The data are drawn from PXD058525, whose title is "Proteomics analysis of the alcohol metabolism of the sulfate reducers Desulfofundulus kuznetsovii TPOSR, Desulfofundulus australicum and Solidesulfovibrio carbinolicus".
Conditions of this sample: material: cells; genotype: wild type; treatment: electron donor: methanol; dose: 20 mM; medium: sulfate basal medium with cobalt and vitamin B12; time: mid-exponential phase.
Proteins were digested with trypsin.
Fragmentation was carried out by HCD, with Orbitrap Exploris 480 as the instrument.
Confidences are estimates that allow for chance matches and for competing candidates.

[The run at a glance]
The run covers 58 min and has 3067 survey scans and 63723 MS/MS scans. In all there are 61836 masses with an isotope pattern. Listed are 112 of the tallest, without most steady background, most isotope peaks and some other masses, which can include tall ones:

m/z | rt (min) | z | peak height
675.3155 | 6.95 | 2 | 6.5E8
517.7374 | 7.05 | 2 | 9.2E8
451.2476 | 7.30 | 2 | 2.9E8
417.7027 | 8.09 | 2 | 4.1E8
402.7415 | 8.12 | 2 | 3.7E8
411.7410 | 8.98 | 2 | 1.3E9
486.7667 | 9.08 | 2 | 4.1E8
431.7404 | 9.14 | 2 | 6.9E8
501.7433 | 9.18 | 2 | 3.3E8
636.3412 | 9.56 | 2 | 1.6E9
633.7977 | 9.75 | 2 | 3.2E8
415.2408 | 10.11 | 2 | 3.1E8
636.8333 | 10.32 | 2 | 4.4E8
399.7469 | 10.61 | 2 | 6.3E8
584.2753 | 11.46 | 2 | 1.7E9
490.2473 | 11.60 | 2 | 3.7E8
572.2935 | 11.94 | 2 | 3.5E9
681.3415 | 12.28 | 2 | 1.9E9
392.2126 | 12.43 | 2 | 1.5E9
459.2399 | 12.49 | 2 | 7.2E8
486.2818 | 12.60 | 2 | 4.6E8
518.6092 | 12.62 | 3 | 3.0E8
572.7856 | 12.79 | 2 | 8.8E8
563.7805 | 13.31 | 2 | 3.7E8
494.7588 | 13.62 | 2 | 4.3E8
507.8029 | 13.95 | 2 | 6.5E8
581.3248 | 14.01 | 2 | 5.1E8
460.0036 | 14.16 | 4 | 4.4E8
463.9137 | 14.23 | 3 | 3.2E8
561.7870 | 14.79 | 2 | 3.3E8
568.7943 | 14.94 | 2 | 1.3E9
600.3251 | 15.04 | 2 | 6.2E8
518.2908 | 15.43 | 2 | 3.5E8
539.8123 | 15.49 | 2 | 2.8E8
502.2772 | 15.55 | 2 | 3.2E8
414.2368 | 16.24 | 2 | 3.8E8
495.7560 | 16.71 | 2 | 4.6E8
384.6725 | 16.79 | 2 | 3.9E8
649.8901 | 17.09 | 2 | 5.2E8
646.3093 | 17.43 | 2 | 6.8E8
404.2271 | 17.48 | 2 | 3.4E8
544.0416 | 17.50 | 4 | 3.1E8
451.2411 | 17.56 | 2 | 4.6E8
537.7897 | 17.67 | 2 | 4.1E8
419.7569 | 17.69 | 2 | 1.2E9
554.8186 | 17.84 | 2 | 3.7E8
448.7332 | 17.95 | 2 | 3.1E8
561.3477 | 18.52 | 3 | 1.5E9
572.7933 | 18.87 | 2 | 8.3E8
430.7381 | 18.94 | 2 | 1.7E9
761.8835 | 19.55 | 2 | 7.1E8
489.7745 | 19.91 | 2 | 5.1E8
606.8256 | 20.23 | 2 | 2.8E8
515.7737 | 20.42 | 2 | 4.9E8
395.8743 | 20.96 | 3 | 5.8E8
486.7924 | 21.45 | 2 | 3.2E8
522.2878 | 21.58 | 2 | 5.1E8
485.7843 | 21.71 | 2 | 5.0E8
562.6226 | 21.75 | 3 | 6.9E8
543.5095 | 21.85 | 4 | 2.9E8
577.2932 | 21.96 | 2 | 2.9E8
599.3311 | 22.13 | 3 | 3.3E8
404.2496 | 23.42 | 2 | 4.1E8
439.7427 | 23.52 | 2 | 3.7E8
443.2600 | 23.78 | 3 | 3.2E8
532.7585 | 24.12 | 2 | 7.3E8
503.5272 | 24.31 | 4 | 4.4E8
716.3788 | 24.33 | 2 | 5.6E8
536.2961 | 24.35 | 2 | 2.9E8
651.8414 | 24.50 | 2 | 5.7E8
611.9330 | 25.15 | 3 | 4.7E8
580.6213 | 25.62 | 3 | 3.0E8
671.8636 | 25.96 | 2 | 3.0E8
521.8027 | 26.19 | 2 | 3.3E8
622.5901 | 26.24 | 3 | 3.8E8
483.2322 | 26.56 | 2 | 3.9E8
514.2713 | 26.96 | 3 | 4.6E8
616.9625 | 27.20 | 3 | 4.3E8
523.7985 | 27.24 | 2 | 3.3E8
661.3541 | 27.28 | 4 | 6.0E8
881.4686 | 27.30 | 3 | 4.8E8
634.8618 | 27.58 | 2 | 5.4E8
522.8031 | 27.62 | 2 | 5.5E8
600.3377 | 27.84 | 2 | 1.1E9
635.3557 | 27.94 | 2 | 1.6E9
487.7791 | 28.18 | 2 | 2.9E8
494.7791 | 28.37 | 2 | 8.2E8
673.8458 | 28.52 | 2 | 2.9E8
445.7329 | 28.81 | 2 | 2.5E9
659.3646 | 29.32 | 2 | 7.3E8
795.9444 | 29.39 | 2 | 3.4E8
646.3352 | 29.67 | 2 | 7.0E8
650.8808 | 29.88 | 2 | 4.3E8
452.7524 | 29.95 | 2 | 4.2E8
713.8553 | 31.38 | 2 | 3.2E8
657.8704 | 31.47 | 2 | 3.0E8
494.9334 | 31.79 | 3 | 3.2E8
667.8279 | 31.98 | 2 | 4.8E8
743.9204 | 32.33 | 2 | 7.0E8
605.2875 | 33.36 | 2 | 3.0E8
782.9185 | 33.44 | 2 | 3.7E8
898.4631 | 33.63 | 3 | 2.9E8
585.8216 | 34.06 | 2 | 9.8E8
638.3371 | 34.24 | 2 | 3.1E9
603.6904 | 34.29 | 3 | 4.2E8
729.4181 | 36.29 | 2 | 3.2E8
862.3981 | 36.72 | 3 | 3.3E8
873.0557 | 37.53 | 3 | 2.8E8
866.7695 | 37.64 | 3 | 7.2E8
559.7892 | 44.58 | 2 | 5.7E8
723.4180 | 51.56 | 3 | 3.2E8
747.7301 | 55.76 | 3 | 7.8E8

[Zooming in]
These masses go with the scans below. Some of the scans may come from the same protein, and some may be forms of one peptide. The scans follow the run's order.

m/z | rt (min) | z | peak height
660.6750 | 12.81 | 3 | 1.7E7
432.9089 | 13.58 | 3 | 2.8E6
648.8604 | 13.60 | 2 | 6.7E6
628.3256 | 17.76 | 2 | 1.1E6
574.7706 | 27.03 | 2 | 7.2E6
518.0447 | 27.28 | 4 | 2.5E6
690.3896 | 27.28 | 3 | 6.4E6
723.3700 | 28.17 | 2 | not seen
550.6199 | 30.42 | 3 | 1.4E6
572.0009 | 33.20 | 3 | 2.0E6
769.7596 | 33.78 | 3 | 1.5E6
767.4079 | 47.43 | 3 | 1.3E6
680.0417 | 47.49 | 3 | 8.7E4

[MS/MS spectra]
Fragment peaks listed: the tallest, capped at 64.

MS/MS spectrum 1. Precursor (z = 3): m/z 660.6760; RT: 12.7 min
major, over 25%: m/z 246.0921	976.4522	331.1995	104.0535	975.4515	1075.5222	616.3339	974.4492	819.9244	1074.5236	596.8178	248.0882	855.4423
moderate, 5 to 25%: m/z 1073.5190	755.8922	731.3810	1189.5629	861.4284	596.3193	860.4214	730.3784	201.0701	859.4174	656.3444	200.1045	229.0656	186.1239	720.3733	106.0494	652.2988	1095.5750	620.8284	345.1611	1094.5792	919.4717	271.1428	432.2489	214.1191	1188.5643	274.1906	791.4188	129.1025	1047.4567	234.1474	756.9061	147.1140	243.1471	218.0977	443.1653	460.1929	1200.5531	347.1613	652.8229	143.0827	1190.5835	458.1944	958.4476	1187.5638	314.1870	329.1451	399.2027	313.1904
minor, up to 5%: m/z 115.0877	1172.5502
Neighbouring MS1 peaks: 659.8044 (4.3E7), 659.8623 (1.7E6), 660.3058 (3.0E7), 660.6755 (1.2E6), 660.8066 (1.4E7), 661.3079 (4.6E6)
Ion assignments: 620.83 = y13 2+, 656.34 = y14 2+, 720.37 = y15 2+, 755.89 = y16 2+, 791.42 = y17 2+, 819.92 = y18 2+, 855.44 = y19 2+, 919.47 = y21 2+, 143.08 = b2, 200.10 = b3, 271.14 = b4, 399.20 = b6, 1094.58 = y11-H2O, 1095.58 = y11-NH3, 115.09 = a2, 243.15 = a4
Interpretation: AAGAAGAAQAGAASAAPAERPSR
How sure: high
Protein: Protein-glutamate methylesterase/protein-glutamine glutaminase (cheB, A0A4P6HJA2, Solidesulfovibrio carbinolicus)
Likely interfering peptide: MNVDENPSTPSK, 2+, precursor 659.80. Ions: 147.11 = y1, 234.15 = y2, 246.09 = b2, 331.20 = y3, 345.16 = b3, 432.25 = y4, 460.19 = b4, 616.33 = y6, 730.38 = y7, 859.42 = y8, 974.45 = y9, 1073.52 = y10, 1187.56 = y11

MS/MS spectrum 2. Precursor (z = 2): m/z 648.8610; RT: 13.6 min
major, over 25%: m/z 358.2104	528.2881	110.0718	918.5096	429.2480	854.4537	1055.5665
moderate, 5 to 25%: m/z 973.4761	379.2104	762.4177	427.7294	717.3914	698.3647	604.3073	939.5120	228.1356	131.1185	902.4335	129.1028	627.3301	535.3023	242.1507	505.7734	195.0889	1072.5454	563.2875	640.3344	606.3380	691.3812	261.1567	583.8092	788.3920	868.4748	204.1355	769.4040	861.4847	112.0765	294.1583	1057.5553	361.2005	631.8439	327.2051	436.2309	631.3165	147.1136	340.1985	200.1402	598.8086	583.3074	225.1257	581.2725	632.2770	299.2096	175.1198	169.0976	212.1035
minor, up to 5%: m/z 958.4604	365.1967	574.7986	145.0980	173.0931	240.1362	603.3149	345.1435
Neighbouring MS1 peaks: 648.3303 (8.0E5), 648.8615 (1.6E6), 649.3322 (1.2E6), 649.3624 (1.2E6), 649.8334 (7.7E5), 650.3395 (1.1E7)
Ion assignments: 147.11 = y1, 204.14 = y2, 261.16 = y3, 358.21 = y4, 429.25 = y5, 691.38 = y7, 762.42 = y8, 861.48 = y9, 918.51 = y10, 1055.57 = y11, 528.29 = y11 2+, 242.15 = b2, 379.21 = b3, 436.23 = b4, 535.30 = b5, 606.34 = b6, 769.40 = b7, 868.47 = b8, 939.51 = b9, 129.10 = y1-H2O, 340.20 = y4-H2O, 583.81 = y12-NH3 2+, 225.13 = b2-NH3, 361.20 = b3-H2O, 169.10 = int AP, 195.09 = int HG, 212.10 = int PGG, 228.14 = int GVA, 294.16 = int HGV, 365.20 = int HGVA, 110.07 = imm H
Interpretation: LQHGVAYVAPGGK
How sure: very high
Protein: Protein-glutamate methylesterase/protein-glutamine glutaminase (cheB, A0A4P6HJA2, Solidesulfovibrio carbinolicus)

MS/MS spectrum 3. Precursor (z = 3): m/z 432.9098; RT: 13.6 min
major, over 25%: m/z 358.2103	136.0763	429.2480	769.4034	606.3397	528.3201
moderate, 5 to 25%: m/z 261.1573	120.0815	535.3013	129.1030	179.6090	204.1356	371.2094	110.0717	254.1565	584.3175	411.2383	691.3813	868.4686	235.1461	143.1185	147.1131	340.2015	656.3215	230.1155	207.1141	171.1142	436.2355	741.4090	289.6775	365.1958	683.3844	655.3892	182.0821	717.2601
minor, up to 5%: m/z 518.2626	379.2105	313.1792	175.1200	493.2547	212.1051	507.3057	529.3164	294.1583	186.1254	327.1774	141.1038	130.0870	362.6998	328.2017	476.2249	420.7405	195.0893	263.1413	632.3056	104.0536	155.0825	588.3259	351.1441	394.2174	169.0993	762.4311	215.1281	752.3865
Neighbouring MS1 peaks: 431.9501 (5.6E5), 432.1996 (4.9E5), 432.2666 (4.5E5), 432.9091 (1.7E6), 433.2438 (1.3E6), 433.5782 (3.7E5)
The same neutral mass as scan 2, in a different charge state and at about the same time. The peaks in common include that scan's b7, b8, y1, y2, y3, y4, y5 and y7.
Ion assignments: 147.11 = y1, 204.14 = y2, 261.16 = y3, 358.21 = y4, 179.61 = y4 2+, 429.25 = y5, 215.13 = y5 2+, 528.32 = y6, 691.38 = y7, 379.21 = b3, 436.24 = b4, 535.30 = b5, 606.34 = b6, 769.40 = b7, 868.47 = b8, 129.10 = y1-H2O, 130.09 = y1-NH3, 186.13 = y2-H2O, 340.20 = y4-H2O, 588.33 = b6-H2O, 507.31 = a5, 741.41 = a7, 141.10 = int AP-CO, 143.12 = int VA-CO, 155.08 = int PG, 169.10 = int AP, 171.11 = int VA, 195.09 = int HG, 212.11 = int PGG, 235.15 = int YV-CO, 263.14 = int YV, 294.16 = int HGV, 365.20 = int HGVA, 110.07 = imm H, 136.08 = imm Y
Interpretation: LQHGVAYVAPGGK
How sure: very high
Protein: Protein-glutamate methylesterase/protein-glutamine glutaminase (cheB, A0A4P6HJA2, Solidesulfovibrio carbinolicus)

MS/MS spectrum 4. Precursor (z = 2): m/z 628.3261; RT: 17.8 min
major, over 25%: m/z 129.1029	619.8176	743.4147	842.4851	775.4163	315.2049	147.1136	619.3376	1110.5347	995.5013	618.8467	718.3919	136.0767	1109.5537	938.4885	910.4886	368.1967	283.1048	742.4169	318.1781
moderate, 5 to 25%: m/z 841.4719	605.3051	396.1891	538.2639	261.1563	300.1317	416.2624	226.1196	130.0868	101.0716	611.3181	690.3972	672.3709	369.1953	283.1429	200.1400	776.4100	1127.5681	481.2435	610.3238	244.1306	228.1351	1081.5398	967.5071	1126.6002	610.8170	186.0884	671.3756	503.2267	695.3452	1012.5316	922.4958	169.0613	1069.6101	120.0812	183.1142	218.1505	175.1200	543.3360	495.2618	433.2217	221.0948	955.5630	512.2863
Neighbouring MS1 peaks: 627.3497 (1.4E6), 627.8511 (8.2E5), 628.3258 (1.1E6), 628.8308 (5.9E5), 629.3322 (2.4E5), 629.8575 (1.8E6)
Ion assignments: 147.11 = y1, 261.16 = y2, 318.18 = y3, 481.24 = y4, 538.26 = y5, 433.22 = b3, 605.31 = b5, 718.39 = b6, 775.42 = b7, 938.49 = b8, 995.50 = b9, 1109.55 = b10, 129.10 = y1-H2O, 130.09 = y1-NH3, 244.13 = y2-NH3, 1081.54 = y10-H2O, 690.40 = a6, 910.49 = a8, 967.51 = a9, 619.82 = prec-NH3 2+, 120.08 = imm F, 136.08 = imm Y
Interpretation: RFETALGYGNK
How sure: very high
Protein: Outer membrane protein beta-barrel domain-containing protein (C3Y92_10865, A0A4P6HL45, Solidesulfovibrio carbinolicus)
Likely interfering peptide: QGNIVAEVQPAK, 2+, precursor 627.35. Ions: 186.09 = b2, 218.15 = y2, 300.13 = b3, 315.20 = y3, 512.29 = b5, 671.38 = y6, 742.42 = y7

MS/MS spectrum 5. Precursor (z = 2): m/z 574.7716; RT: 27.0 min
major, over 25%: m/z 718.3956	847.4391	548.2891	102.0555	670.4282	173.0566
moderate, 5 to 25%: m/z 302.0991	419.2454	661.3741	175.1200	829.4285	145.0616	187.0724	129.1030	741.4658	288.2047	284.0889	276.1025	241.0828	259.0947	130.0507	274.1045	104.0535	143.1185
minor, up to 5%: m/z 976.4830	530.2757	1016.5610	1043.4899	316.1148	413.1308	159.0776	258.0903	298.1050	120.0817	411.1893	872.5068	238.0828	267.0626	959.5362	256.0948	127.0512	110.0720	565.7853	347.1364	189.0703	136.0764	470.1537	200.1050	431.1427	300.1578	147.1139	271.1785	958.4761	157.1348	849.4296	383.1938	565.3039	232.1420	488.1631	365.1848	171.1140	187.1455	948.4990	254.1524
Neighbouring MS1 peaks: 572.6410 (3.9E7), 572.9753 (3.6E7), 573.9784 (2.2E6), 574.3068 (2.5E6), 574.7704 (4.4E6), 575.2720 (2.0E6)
Ion assignments: 175.12 = y1, 288.20 = y2, 419.25 = y3, 548.29 = y4, 661.37 = y5, 718.40 = y6, 847.44 = y7, 976.48 = y8, 173.06 = b2, 302.10 = b3, 431.14 = b4, 488.16 = b5, 271.18 = y2-NH3, 530.28 = y4-H2O, 829.43 = y7-H2O, 958.48 = y8-H2O, 284.09 = b3-H2O, 413.13 = b4-H2O, 470.15 = b5-H2O, 145.06 = a2, 274.10 = a3, 143.12 = int GL-CO, 159.08 = int GE-CO, 171.11 = int GL, 187.07 = int GE, 241.08 = int EE-H2O, 259.09 = int EE, 298.11 = int GEE-H2O, 300.16 = int EGL, 316.11 = int GEE, 102.06 = imm E, 104.05 = imm M
Interpretation: DGEEGLEMIR
How sure: very high
Protein: Protein-glutamate methylesterase/protein-glutamine glutaminase (cheB, A0A4P6HJA2, Solidesulfovibrio carbinolicus)
Likely interfering peptide: MGSMAPVVSLR, 2+, precursor 574.31. Ions: 189.07 = b2, 276.10 = b3, 670.43 = y6, 741.47 = y7, 872.51 = y8, 959.54 = y9, 1016.56 = y10

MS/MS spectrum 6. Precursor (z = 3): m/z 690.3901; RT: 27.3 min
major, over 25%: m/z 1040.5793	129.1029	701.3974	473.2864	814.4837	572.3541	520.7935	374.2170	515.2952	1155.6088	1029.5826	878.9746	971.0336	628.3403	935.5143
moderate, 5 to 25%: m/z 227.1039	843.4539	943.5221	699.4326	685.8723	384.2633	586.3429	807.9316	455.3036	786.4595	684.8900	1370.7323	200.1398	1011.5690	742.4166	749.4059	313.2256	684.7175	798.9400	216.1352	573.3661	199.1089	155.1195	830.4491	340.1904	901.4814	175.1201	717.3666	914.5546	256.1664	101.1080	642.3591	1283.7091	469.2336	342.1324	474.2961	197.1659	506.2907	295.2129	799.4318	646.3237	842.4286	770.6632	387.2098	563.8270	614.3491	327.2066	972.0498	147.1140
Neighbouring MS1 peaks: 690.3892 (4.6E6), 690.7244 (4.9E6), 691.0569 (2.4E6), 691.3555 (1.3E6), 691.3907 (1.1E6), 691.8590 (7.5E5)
Ion assignments: 175.12 = y1, 374.22 = y4, 473.29 = y5, 572.35 = y6, 701.40 = y7, 814.48 = y8, 943.52 = y9, 1040.58 = y10, 520.79 = y10 2+, 1155.61 = y11, 1283.71 = y12, 642.36 = y12 2+, 1370.73 = y13, 685.87 = y13 2+, 742.42 = y14 2+, 807.93 = y15 2+, 843.45 = y16 2+, 878.97 = y17 2+, 935.51 = y18 2+, 971.03 = y19 2+, 200.14 = b2, 313.23 = b3, 384.26 = b4, 455.30 = b5, 586.34 = b6, 699.43 = b7, 786.46 = b8, 914.55 = b9, 1029.58 = b10, 515.30 = b10 2+, 563.83 = b11 2+, 628.34 = b12 2+, 684.89 = b13 2+, 749.41 = b14 2+, 798.94 = b15 2+, 295.21 = b3-H2O, 1011.57 = b10-H2O, 506.29 = b10-H2O 2+, 101.11 = a1, 684.72 = prec-NH3 3+, 199.11 = int PE-CO, 216.14 = int SK, 227.10 = int PE, 256.17 = int ALA, 327.21 = int ALAA, 340.19 = int PEI, 342.13 = int DPE, 387.21 = int LAAM, 469.23 = int PEIE
Interpretation: KALAAMLSKDPEIEVVGAAR
How sure: very high
Protein: Protein-glutamate methylesterase/protein-glutamine glutaminase (cheB, A0A4P6HJA2, Solidesulfovibrio carbinolicus)

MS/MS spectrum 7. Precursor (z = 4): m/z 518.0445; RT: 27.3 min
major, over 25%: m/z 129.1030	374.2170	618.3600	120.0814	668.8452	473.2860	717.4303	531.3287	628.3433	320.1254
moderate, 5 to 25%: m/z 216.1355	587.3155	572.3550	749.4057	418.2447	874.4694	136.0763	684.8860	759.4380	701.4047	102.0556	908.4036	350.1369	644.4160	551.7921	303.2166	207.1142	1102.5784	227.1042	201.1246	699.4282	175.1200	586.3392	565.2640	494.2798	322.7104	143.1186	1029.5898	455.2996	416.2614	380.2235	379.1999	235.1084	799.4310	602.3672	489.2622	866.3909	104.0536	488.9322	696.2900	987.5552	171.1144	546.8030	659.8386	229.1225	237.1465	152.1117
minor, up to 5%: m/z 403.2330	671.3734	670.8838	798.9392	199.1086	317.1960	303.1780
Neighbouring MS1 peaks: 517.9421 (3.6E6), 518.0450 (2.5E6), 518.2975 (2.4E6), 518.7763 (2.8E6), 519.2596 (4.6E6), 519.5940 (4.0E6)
The same neutral mass as scan 6, at another charge and at about the same time. The peaks in common include scan 6's b13 2+, b14 2+, b15 2+, y1, y4, y5, y6 and y7.
Ion assignments: 175.12 = y1, 317.20 = y3, 374.22 = y4, 473.29 = y5, 237.15 = y5 2+, 572.36 = y6, 701.40 = y7, 455.30 = b5, 586.34 = b6, 699.43 = b7, 1029.59 = b10, 628.34 = b12 2+, 684.89 = b13 2+, 749.41 = b14 2+, 798.94 = b15 2+, 799.43 = y15-NH3 2+, 102.06 = imm E, 104.05 = imm M
Interpretation: KALAAMLSKDPEIEVVGAAR
How sure: very high
Protein: Protein-glutamate methylesterase/protein-glutamine glutaminase (cheB, A0A4P6HJA2, Solidesulfovibrio carbinolicus)
Likely interfering peptide: SKYADLDDLLDRK, 3+, precursor 517.94. Ions: 216.14 = b2, 303.22 = y2, 379.20 = b3, 418.24 = y3, 531.33 = y4, 565.26 = b5, 644.42 = y5, 759.44 = y6, 874.47 = y7, 908.40 = b8, 987.56 = y8, 1102.58 = y9

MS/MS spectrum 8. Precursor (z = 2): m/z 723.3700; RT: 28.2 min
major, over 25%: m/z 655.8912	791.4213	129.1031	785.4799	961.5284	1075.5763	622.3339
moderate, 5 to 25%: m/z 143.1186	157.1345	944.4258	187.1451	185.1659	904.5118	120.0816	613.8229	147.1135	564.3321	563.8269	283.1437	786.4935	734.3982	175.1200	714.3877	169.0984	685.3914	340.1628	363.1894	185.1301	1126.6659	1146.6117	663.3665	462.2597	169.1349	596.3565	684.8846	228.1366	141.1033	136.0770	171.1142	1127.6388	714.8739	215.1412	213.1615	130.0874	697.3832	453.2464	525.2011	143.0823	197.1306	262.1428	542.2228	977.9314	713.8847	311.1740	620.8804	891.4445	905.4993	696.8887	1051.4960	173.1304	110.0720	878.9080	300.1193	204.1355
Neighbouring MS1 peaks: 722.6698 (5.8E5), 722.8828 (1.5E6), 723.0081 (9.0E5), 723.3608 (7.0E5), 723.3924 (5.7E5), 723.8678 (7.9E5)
Ion assignments: 175.12 = y1, 663.37 = y5, 734.40 = y6, 791.42 = y7, 904.51 = y8, 961.53 = y9, 1075.58 = y10, 1146.61 = y11, 622.33 = y12 2+, 300.12 = b3, 542.22 = b6, 613.82 = y12-NH3 2+, 525.20 = b6-NH3, 228.14 = int GIG, 283.14 = int PAN, 340.16 = int PANG, 453.25 = int PANGI, 120.08 = imm F
Interpretation: SDPANGIGANFNLR
How sure: high
Protein: Outer membrane protein beta-barrel domain-containing protein (C3Y92_10865, A0A4P6HL45, Solidesulfovibrio carbinolicus)

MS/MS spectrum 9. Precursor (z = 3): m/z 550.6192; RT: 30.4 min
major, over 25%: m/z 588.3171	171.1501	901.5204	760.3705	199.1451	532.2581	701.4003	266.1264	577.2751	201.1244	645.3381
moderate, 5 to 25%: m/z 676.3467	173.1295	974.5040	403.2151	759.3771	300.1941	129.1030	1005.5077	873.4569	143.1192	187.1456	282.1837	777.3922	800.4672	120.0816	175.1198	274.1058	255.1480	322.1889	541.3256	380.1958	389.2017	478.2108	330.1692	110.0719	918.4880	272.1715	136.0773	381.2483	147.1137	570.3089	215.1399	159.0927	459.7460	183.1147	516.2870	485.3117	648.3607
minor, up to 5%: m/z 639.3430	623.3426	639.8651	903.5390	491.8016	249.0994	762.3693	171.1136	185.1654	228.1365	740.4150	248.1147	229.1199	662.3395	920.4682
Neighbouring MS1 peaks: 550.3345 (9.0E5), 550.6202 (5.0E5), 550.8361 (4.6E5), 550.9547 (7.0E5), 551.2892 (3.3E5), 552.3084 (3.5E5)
Ion assignments: 175.12 = y1, 272.17 = y2, 403.22 = y3, 532.26 = y4, 645.34 = y5, 760.37 = y6, 873.46 = y7, 974.50 = y8, 266.13 = b2, 478.21 = b4, 577.28 = b5, 676.35 = b6, 777.39 = b7, 389.20 = b7 2+, 1005.51 = b9, 255.15 = y2-NH3, 248.11 = b2-H2O, 249.10 = b2-NH3, 759.38 = b7-H2O, 380.20 = b7-H2O 2+, 330.17 = int TLD, 110.07 = imm H
Interpretation: HQPDVVTLDIEMPR
How sure: very high
Protein: Protein-glutamate methylesterase/protein-glutamine glutaminase (cheB, A0A4P6HJA2, Solidesulfovibrio carbinolicus)
Likely interfering peptide: VVTVIPGWTK, 2+, precursor 550.33. Ions: 147.11 = y1, 199.15 = b2, 300.19 = b3, 588.32 = y5, 701.40 = y6, 800.47 = y7, 901.52 = y8

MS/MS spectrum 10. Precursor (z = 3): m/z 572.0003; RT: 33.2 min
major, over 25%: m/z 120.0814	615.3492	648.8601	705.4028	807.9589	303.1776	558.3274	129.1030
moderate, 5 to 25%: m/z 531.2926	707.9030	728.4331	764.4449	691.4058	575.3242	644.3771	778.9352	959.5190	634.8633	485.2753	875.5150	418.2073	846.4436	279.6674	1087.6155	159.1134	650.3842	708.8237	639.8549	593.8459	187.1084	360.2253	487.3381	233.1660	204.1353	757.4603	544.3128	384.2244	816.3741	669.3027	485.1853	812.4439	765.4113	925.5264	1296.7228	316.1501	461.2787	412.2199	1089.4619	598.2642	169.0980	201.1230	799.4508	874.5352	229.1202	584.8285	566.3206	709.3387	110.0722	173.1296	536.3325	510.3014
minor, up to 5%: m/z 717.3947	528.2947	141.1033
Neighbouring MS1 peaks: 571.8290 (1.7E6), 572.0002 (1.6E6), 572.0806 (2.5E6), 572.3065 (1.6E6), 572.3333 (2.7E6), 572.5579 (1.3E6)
Ion assignments: 487.34 = y4, 717.39 = y6, 846.44 = y7, 959.52 = y8, 1087.62 = y9, 544.31 = y9 2+, 593.85 = y10 2+, 650.38 = y11 2+, 707.90 = y12 2+, 764.44 = y13 2+, 807.96 = y14 2+, 187.11 = b2, 129.10 = y1-H2O, 201.12 = y2-NH3, 799.45 = y14-NH3 2+, 169.10 = b2-H2O, 159.11 = a2, 566.32 = prec-NH3 3+, 316.15 = int SLD
Interpretation: VSLDIVKIEDDLRAK
How sure: very high
Protein: Protein-glutamate methylesterase/protein-glutamine glutaminase (cheB, A0A4P6HJA2, Solidesulfovibrio carbinolicus)
Likely interfering peptide: MTDHIAFSADKQALLLLDQR, 4+, precursor 572.30. Ions: 303.18 = y2, 418.21 = y3, 485.19 = b4, 531.29 = y4, 598.26 = b5, 644.38 = y5, 669.30 = b6, 757.46 = y6, 816.37 = b7

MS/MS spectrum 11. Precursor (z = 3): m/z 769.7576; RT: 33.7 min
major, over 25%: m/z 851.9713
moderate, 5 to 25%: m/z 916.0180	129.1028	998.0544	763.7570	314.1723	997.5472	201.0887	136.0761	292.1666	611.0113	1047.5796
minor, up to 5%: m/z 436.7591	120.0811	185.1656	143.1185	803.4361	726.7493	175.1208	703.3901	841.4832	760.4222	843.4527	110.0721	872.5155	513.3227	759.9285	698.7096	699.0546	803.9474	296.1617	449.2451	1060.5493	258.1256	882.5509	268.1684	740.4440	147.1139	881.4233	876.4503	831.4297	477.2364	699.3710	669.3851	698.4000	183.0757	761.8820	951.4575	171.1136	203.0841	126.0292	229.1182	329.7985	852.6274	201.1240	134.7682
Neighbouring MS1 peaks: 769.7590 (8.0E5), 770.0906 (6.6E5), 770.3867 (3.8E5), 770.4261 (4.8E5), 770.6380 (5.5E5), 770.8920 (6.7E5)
Ion assignments: 175.12 = y1, 872.52 = y9, 436.76 = y9 2+, 759.93 = y15 2+, 803.44 = y16 2+, 851.97 = y17 2+, 916.02 = y18 2+, 997.55 = y19 2+, 201.09 = b2, 314.17 = b3, 477.24 = b4, 669.39 = y7-NH3, 843.45 = y17-NH3 2+, 183.08 = b2-H2O, 296.16 = b3-H2O, 449.25 = a4, 763.76 = prec-H2O 3+, 143.12 = int VA-CO, 171.11 = int VA, 201.12 = int TV, 292.17 = int YK, 120.08 = imm F, 136.08 = imm Y, 998.05 = y19 2+ isotope
Interpretation: EALYKPSATVLFDSVAAGVGRR
How sure: high
Protein: Protein-glutamate methylesterase/protein-glutamine glutaminase (cheB, A0A4P6HJA2, Solidesulfovibrio carbinolicus)

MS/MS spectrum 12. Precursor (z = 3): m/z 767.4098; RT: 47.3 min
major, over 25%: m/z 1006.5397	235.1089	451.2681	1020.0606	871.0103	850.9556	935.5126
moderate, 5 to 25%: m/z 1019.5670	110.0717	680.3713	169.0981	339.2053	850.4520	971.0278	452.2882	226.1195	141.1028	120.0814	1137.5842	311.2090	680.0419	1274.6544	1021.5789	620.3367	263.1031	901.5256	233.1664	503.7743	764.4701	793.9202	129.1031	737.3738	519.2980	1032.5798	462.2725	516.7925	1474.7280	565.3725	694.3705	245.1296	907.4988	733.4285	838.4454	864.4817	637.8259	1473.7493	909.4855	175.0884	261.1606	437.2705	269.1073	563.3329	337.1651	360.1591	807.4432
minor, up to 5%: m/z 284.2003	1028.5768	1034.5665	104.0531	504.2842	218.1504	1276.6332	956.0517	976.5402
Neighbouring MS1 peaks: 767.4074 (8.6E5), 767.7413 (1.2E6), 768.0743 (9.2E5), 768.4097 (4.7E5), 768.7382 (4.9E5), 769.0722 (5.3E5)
Ion assignments: 218.15 = y2, 462.27 = y4, 519.30 = y5, 620.34 = y6, 838.45 = y8, 909.49 = y9, 1006.54 = y10, 503.77 = y10 2+, 1137.58 = y11, 1274.65 = y12, 637.83 = y12 2+, 1473.75 = y14, 737.37 = y14 2+, 793.92 = y15 2+, 850.45 = y16 2+, 935.51 = y18 2+, 971.03 = y19 2+, 1019.57 = y20 2+, 680.04 = y20 3+, 263.10 = b2, 360.16 = b3, 129.10 = y1-H2O, 1276.63 = b12-H2O, 235.11 = a2, 141.10 = int PA-CO, 169.10 = int PA, 226.12 = int PAG, 245.13 = int FP, 269.11 = int HM, 284.20 = int GIL, 337.17 = int AQH, 339.21 = int PAGI, 452.29 = int PAGIL, 565.37 = int PAGILI, 104.05 = imm M, 110.07 = imm H, 120.08 = imm F, 680.37 = y20 3+ isotope, 850.96 = y16 2+ isotope, 1020.06 = y20 2+ isotope
Interpretation: DFPAGILIAQHMPAAFTGPFAK
How sure: very high
Protein: Protein-glutamate methylesterase/protein-glutamine glutaminase (cheB, A0A4P6HJA2, Solidesulfovibrio carbinolicus)

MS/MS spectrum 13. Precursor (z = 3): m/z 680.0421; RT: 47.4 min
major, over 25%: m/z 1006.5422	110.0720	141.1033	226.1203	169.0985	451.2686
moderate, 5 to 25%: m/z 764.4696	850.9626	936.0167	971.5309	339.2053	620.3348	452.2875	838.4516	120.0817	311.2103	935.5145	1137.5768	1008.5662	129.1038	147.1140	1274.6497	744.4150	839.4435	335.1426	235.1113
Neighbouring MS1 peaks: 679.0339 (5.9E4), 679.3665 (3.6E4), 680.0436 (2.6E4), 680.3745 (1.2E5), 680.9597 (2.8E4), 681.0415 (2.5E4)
Relative to scan 12, the neutral mass is about 262.10 Da lighter. Recurring here: that scan's y8, y10, y11, y12 and y18 2+.
Ion assignments: 147.11 = y1, 838.45 = y8, 1006.54 = y10, 1137.58 = y11, 1274.65 = y12, 935.51 = y18 2+, 169.10 = b2, 226.12 = b3, 339.21 = b4, 452.29 = b5, 764.47 = b8, 451.27 = b9 2+, 129.10 = y1-H2O, 141.10 = a2, 311.21 = a4, 110.07 = imm H, 120.08 = imm F, 936.02 = y18 2+ isotope
Interpretation: PAGILIAQHMPAAFTGPFAK
How sure: very high
Protein: Protein-glutamate methylesterase/protein-glutamine glutaminase (cheB, A0A4P6HJA2, Solidesulfovibrio carbinolicus)

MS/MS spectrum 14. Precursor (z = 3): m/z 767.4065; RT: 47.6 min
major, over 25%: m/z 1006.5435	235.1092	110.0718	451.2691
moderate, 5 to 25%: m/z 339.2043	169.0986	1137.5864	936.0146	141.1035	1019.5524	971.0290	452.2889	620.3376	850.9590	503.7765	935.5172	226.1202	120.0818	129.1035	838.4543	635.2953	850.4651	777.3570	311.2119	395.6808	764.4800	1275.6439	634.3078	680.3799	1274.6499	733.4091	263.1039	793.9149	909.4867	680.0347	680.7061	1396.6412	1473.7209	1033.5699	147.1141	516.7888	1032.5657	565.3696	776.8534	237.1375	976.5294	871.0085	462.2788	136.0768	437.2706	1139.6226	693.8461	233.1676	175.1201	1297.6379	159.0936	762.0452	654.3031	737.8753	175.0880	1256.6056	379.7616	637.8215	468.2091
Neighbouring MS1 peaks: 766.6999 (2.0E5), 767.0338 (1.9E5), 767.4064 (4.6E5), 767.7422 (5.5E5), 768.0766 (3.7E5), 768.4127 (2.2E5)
Same precursor as scan 12 and at about the same time. Shared peaks include that scan's y12, y12 2+, y14, y15 2+, y16 2+, y18 2+, y19 2+ and y20 2+.
Ion assignments: 147.11 = y1, 462.28 = y4, 620.34 = y6, 838.45 = y8, 909.49 = y9, 1006.54 = y10, 503.78 = y10 2+, 1137.59 = y11, 1274.65 = y12, 637.82 = y12 2+, 1473.72 = y14, 793.91 = y15 2+, 850.47 = y16 2+, 935.52 = y18 2+, 971.03 = y19 2+, 1019.55 = y20 2+, 263.10 = b2, 129.10 = y1-H2O, 1256.61 = y12-H2O, 235.11 = a2, 141.10 = int PA-CO, 169.10 = int PA, 226.12 = int PAG, 339.20 = int PAGI, 452.29 = int PAGIL, 468.21 = int AQHM, 110.07 = imm H, 120.08 = imm F, 850.96 = y16 2+ isotope, 936.01 = y18 2+ isotope, 1275.64 = y12 isotope
Interpretation: DFPAGILIAQHMPAAFTGPFAK
How sure: very high
Protein: Protein-glutamate methylesterase/protein-glutamine glutaminase (cheB, A0A4P6HJA2, Solidesulfovibrio carbinolicus)

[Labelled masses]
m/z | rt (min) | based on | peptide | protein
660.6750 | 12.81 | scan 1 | AAGAAGAAQAGAASAAPAERPSR | cheB
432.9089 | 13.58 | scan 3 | LQHGVAYVAPGGK | cheB
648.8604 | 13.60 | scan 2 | LQHGVAYVAPGGK | cheB
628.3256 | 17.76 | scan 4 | RFETALGYGNK | Outer membrane protein beta-barrel domain-containing protein (A0A4P6HL45)
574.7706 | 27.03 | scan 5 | DGEEGLEMIR | cheB
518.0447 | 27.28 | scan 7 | KALAAMLSKDPEIEVVGAAR | cheB
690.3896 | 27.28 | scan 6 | KALAAMLSKDPEIEVVGAAR | cheB
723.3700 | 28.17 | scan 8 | SDPANGIGANFNLR | Outer membrane protein beta-barrel domain-containing protein (A0A4P6HL45)
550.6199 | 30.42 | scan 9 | HQPDVVTLDIEMPR | cheB
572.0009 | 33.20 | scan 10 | VSLDIVKIEDDLRAK | cheB
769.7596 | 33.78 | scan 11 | EALYKPSATVLFDSVAAGVGRR | cheB
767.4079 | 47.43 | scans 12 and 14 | DFPAGILIAQHMPAAFTGPFAK | cheB
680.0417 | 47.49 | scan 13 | PAGILIAQHMPAAFTGPFAK | cheB

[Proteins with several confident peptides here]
- Scans 1, 2, 3, 5, 6, 7, 9, 10, 11, 12, 13 and 14: 9 peptides of Protein-glutamate methylesterase/protein-glutamine glutaminase (cheB, A0A4P6HJA2, Solidesulfovibrio carbinolicus). These scans cover residues 15-44, 46-59, 110-124, 147-169, 204-225, 244-256 and 277-298 of its 367 residues.
- Scans 4 and 8: 2 peptides of Outer membrane protein beta-barrel domain-containing protein (C3Y92_10865, A0A4P6HL45, Solidesulfovibrio carbinolicus). These scans cover residues 86-110 of its 193 residues.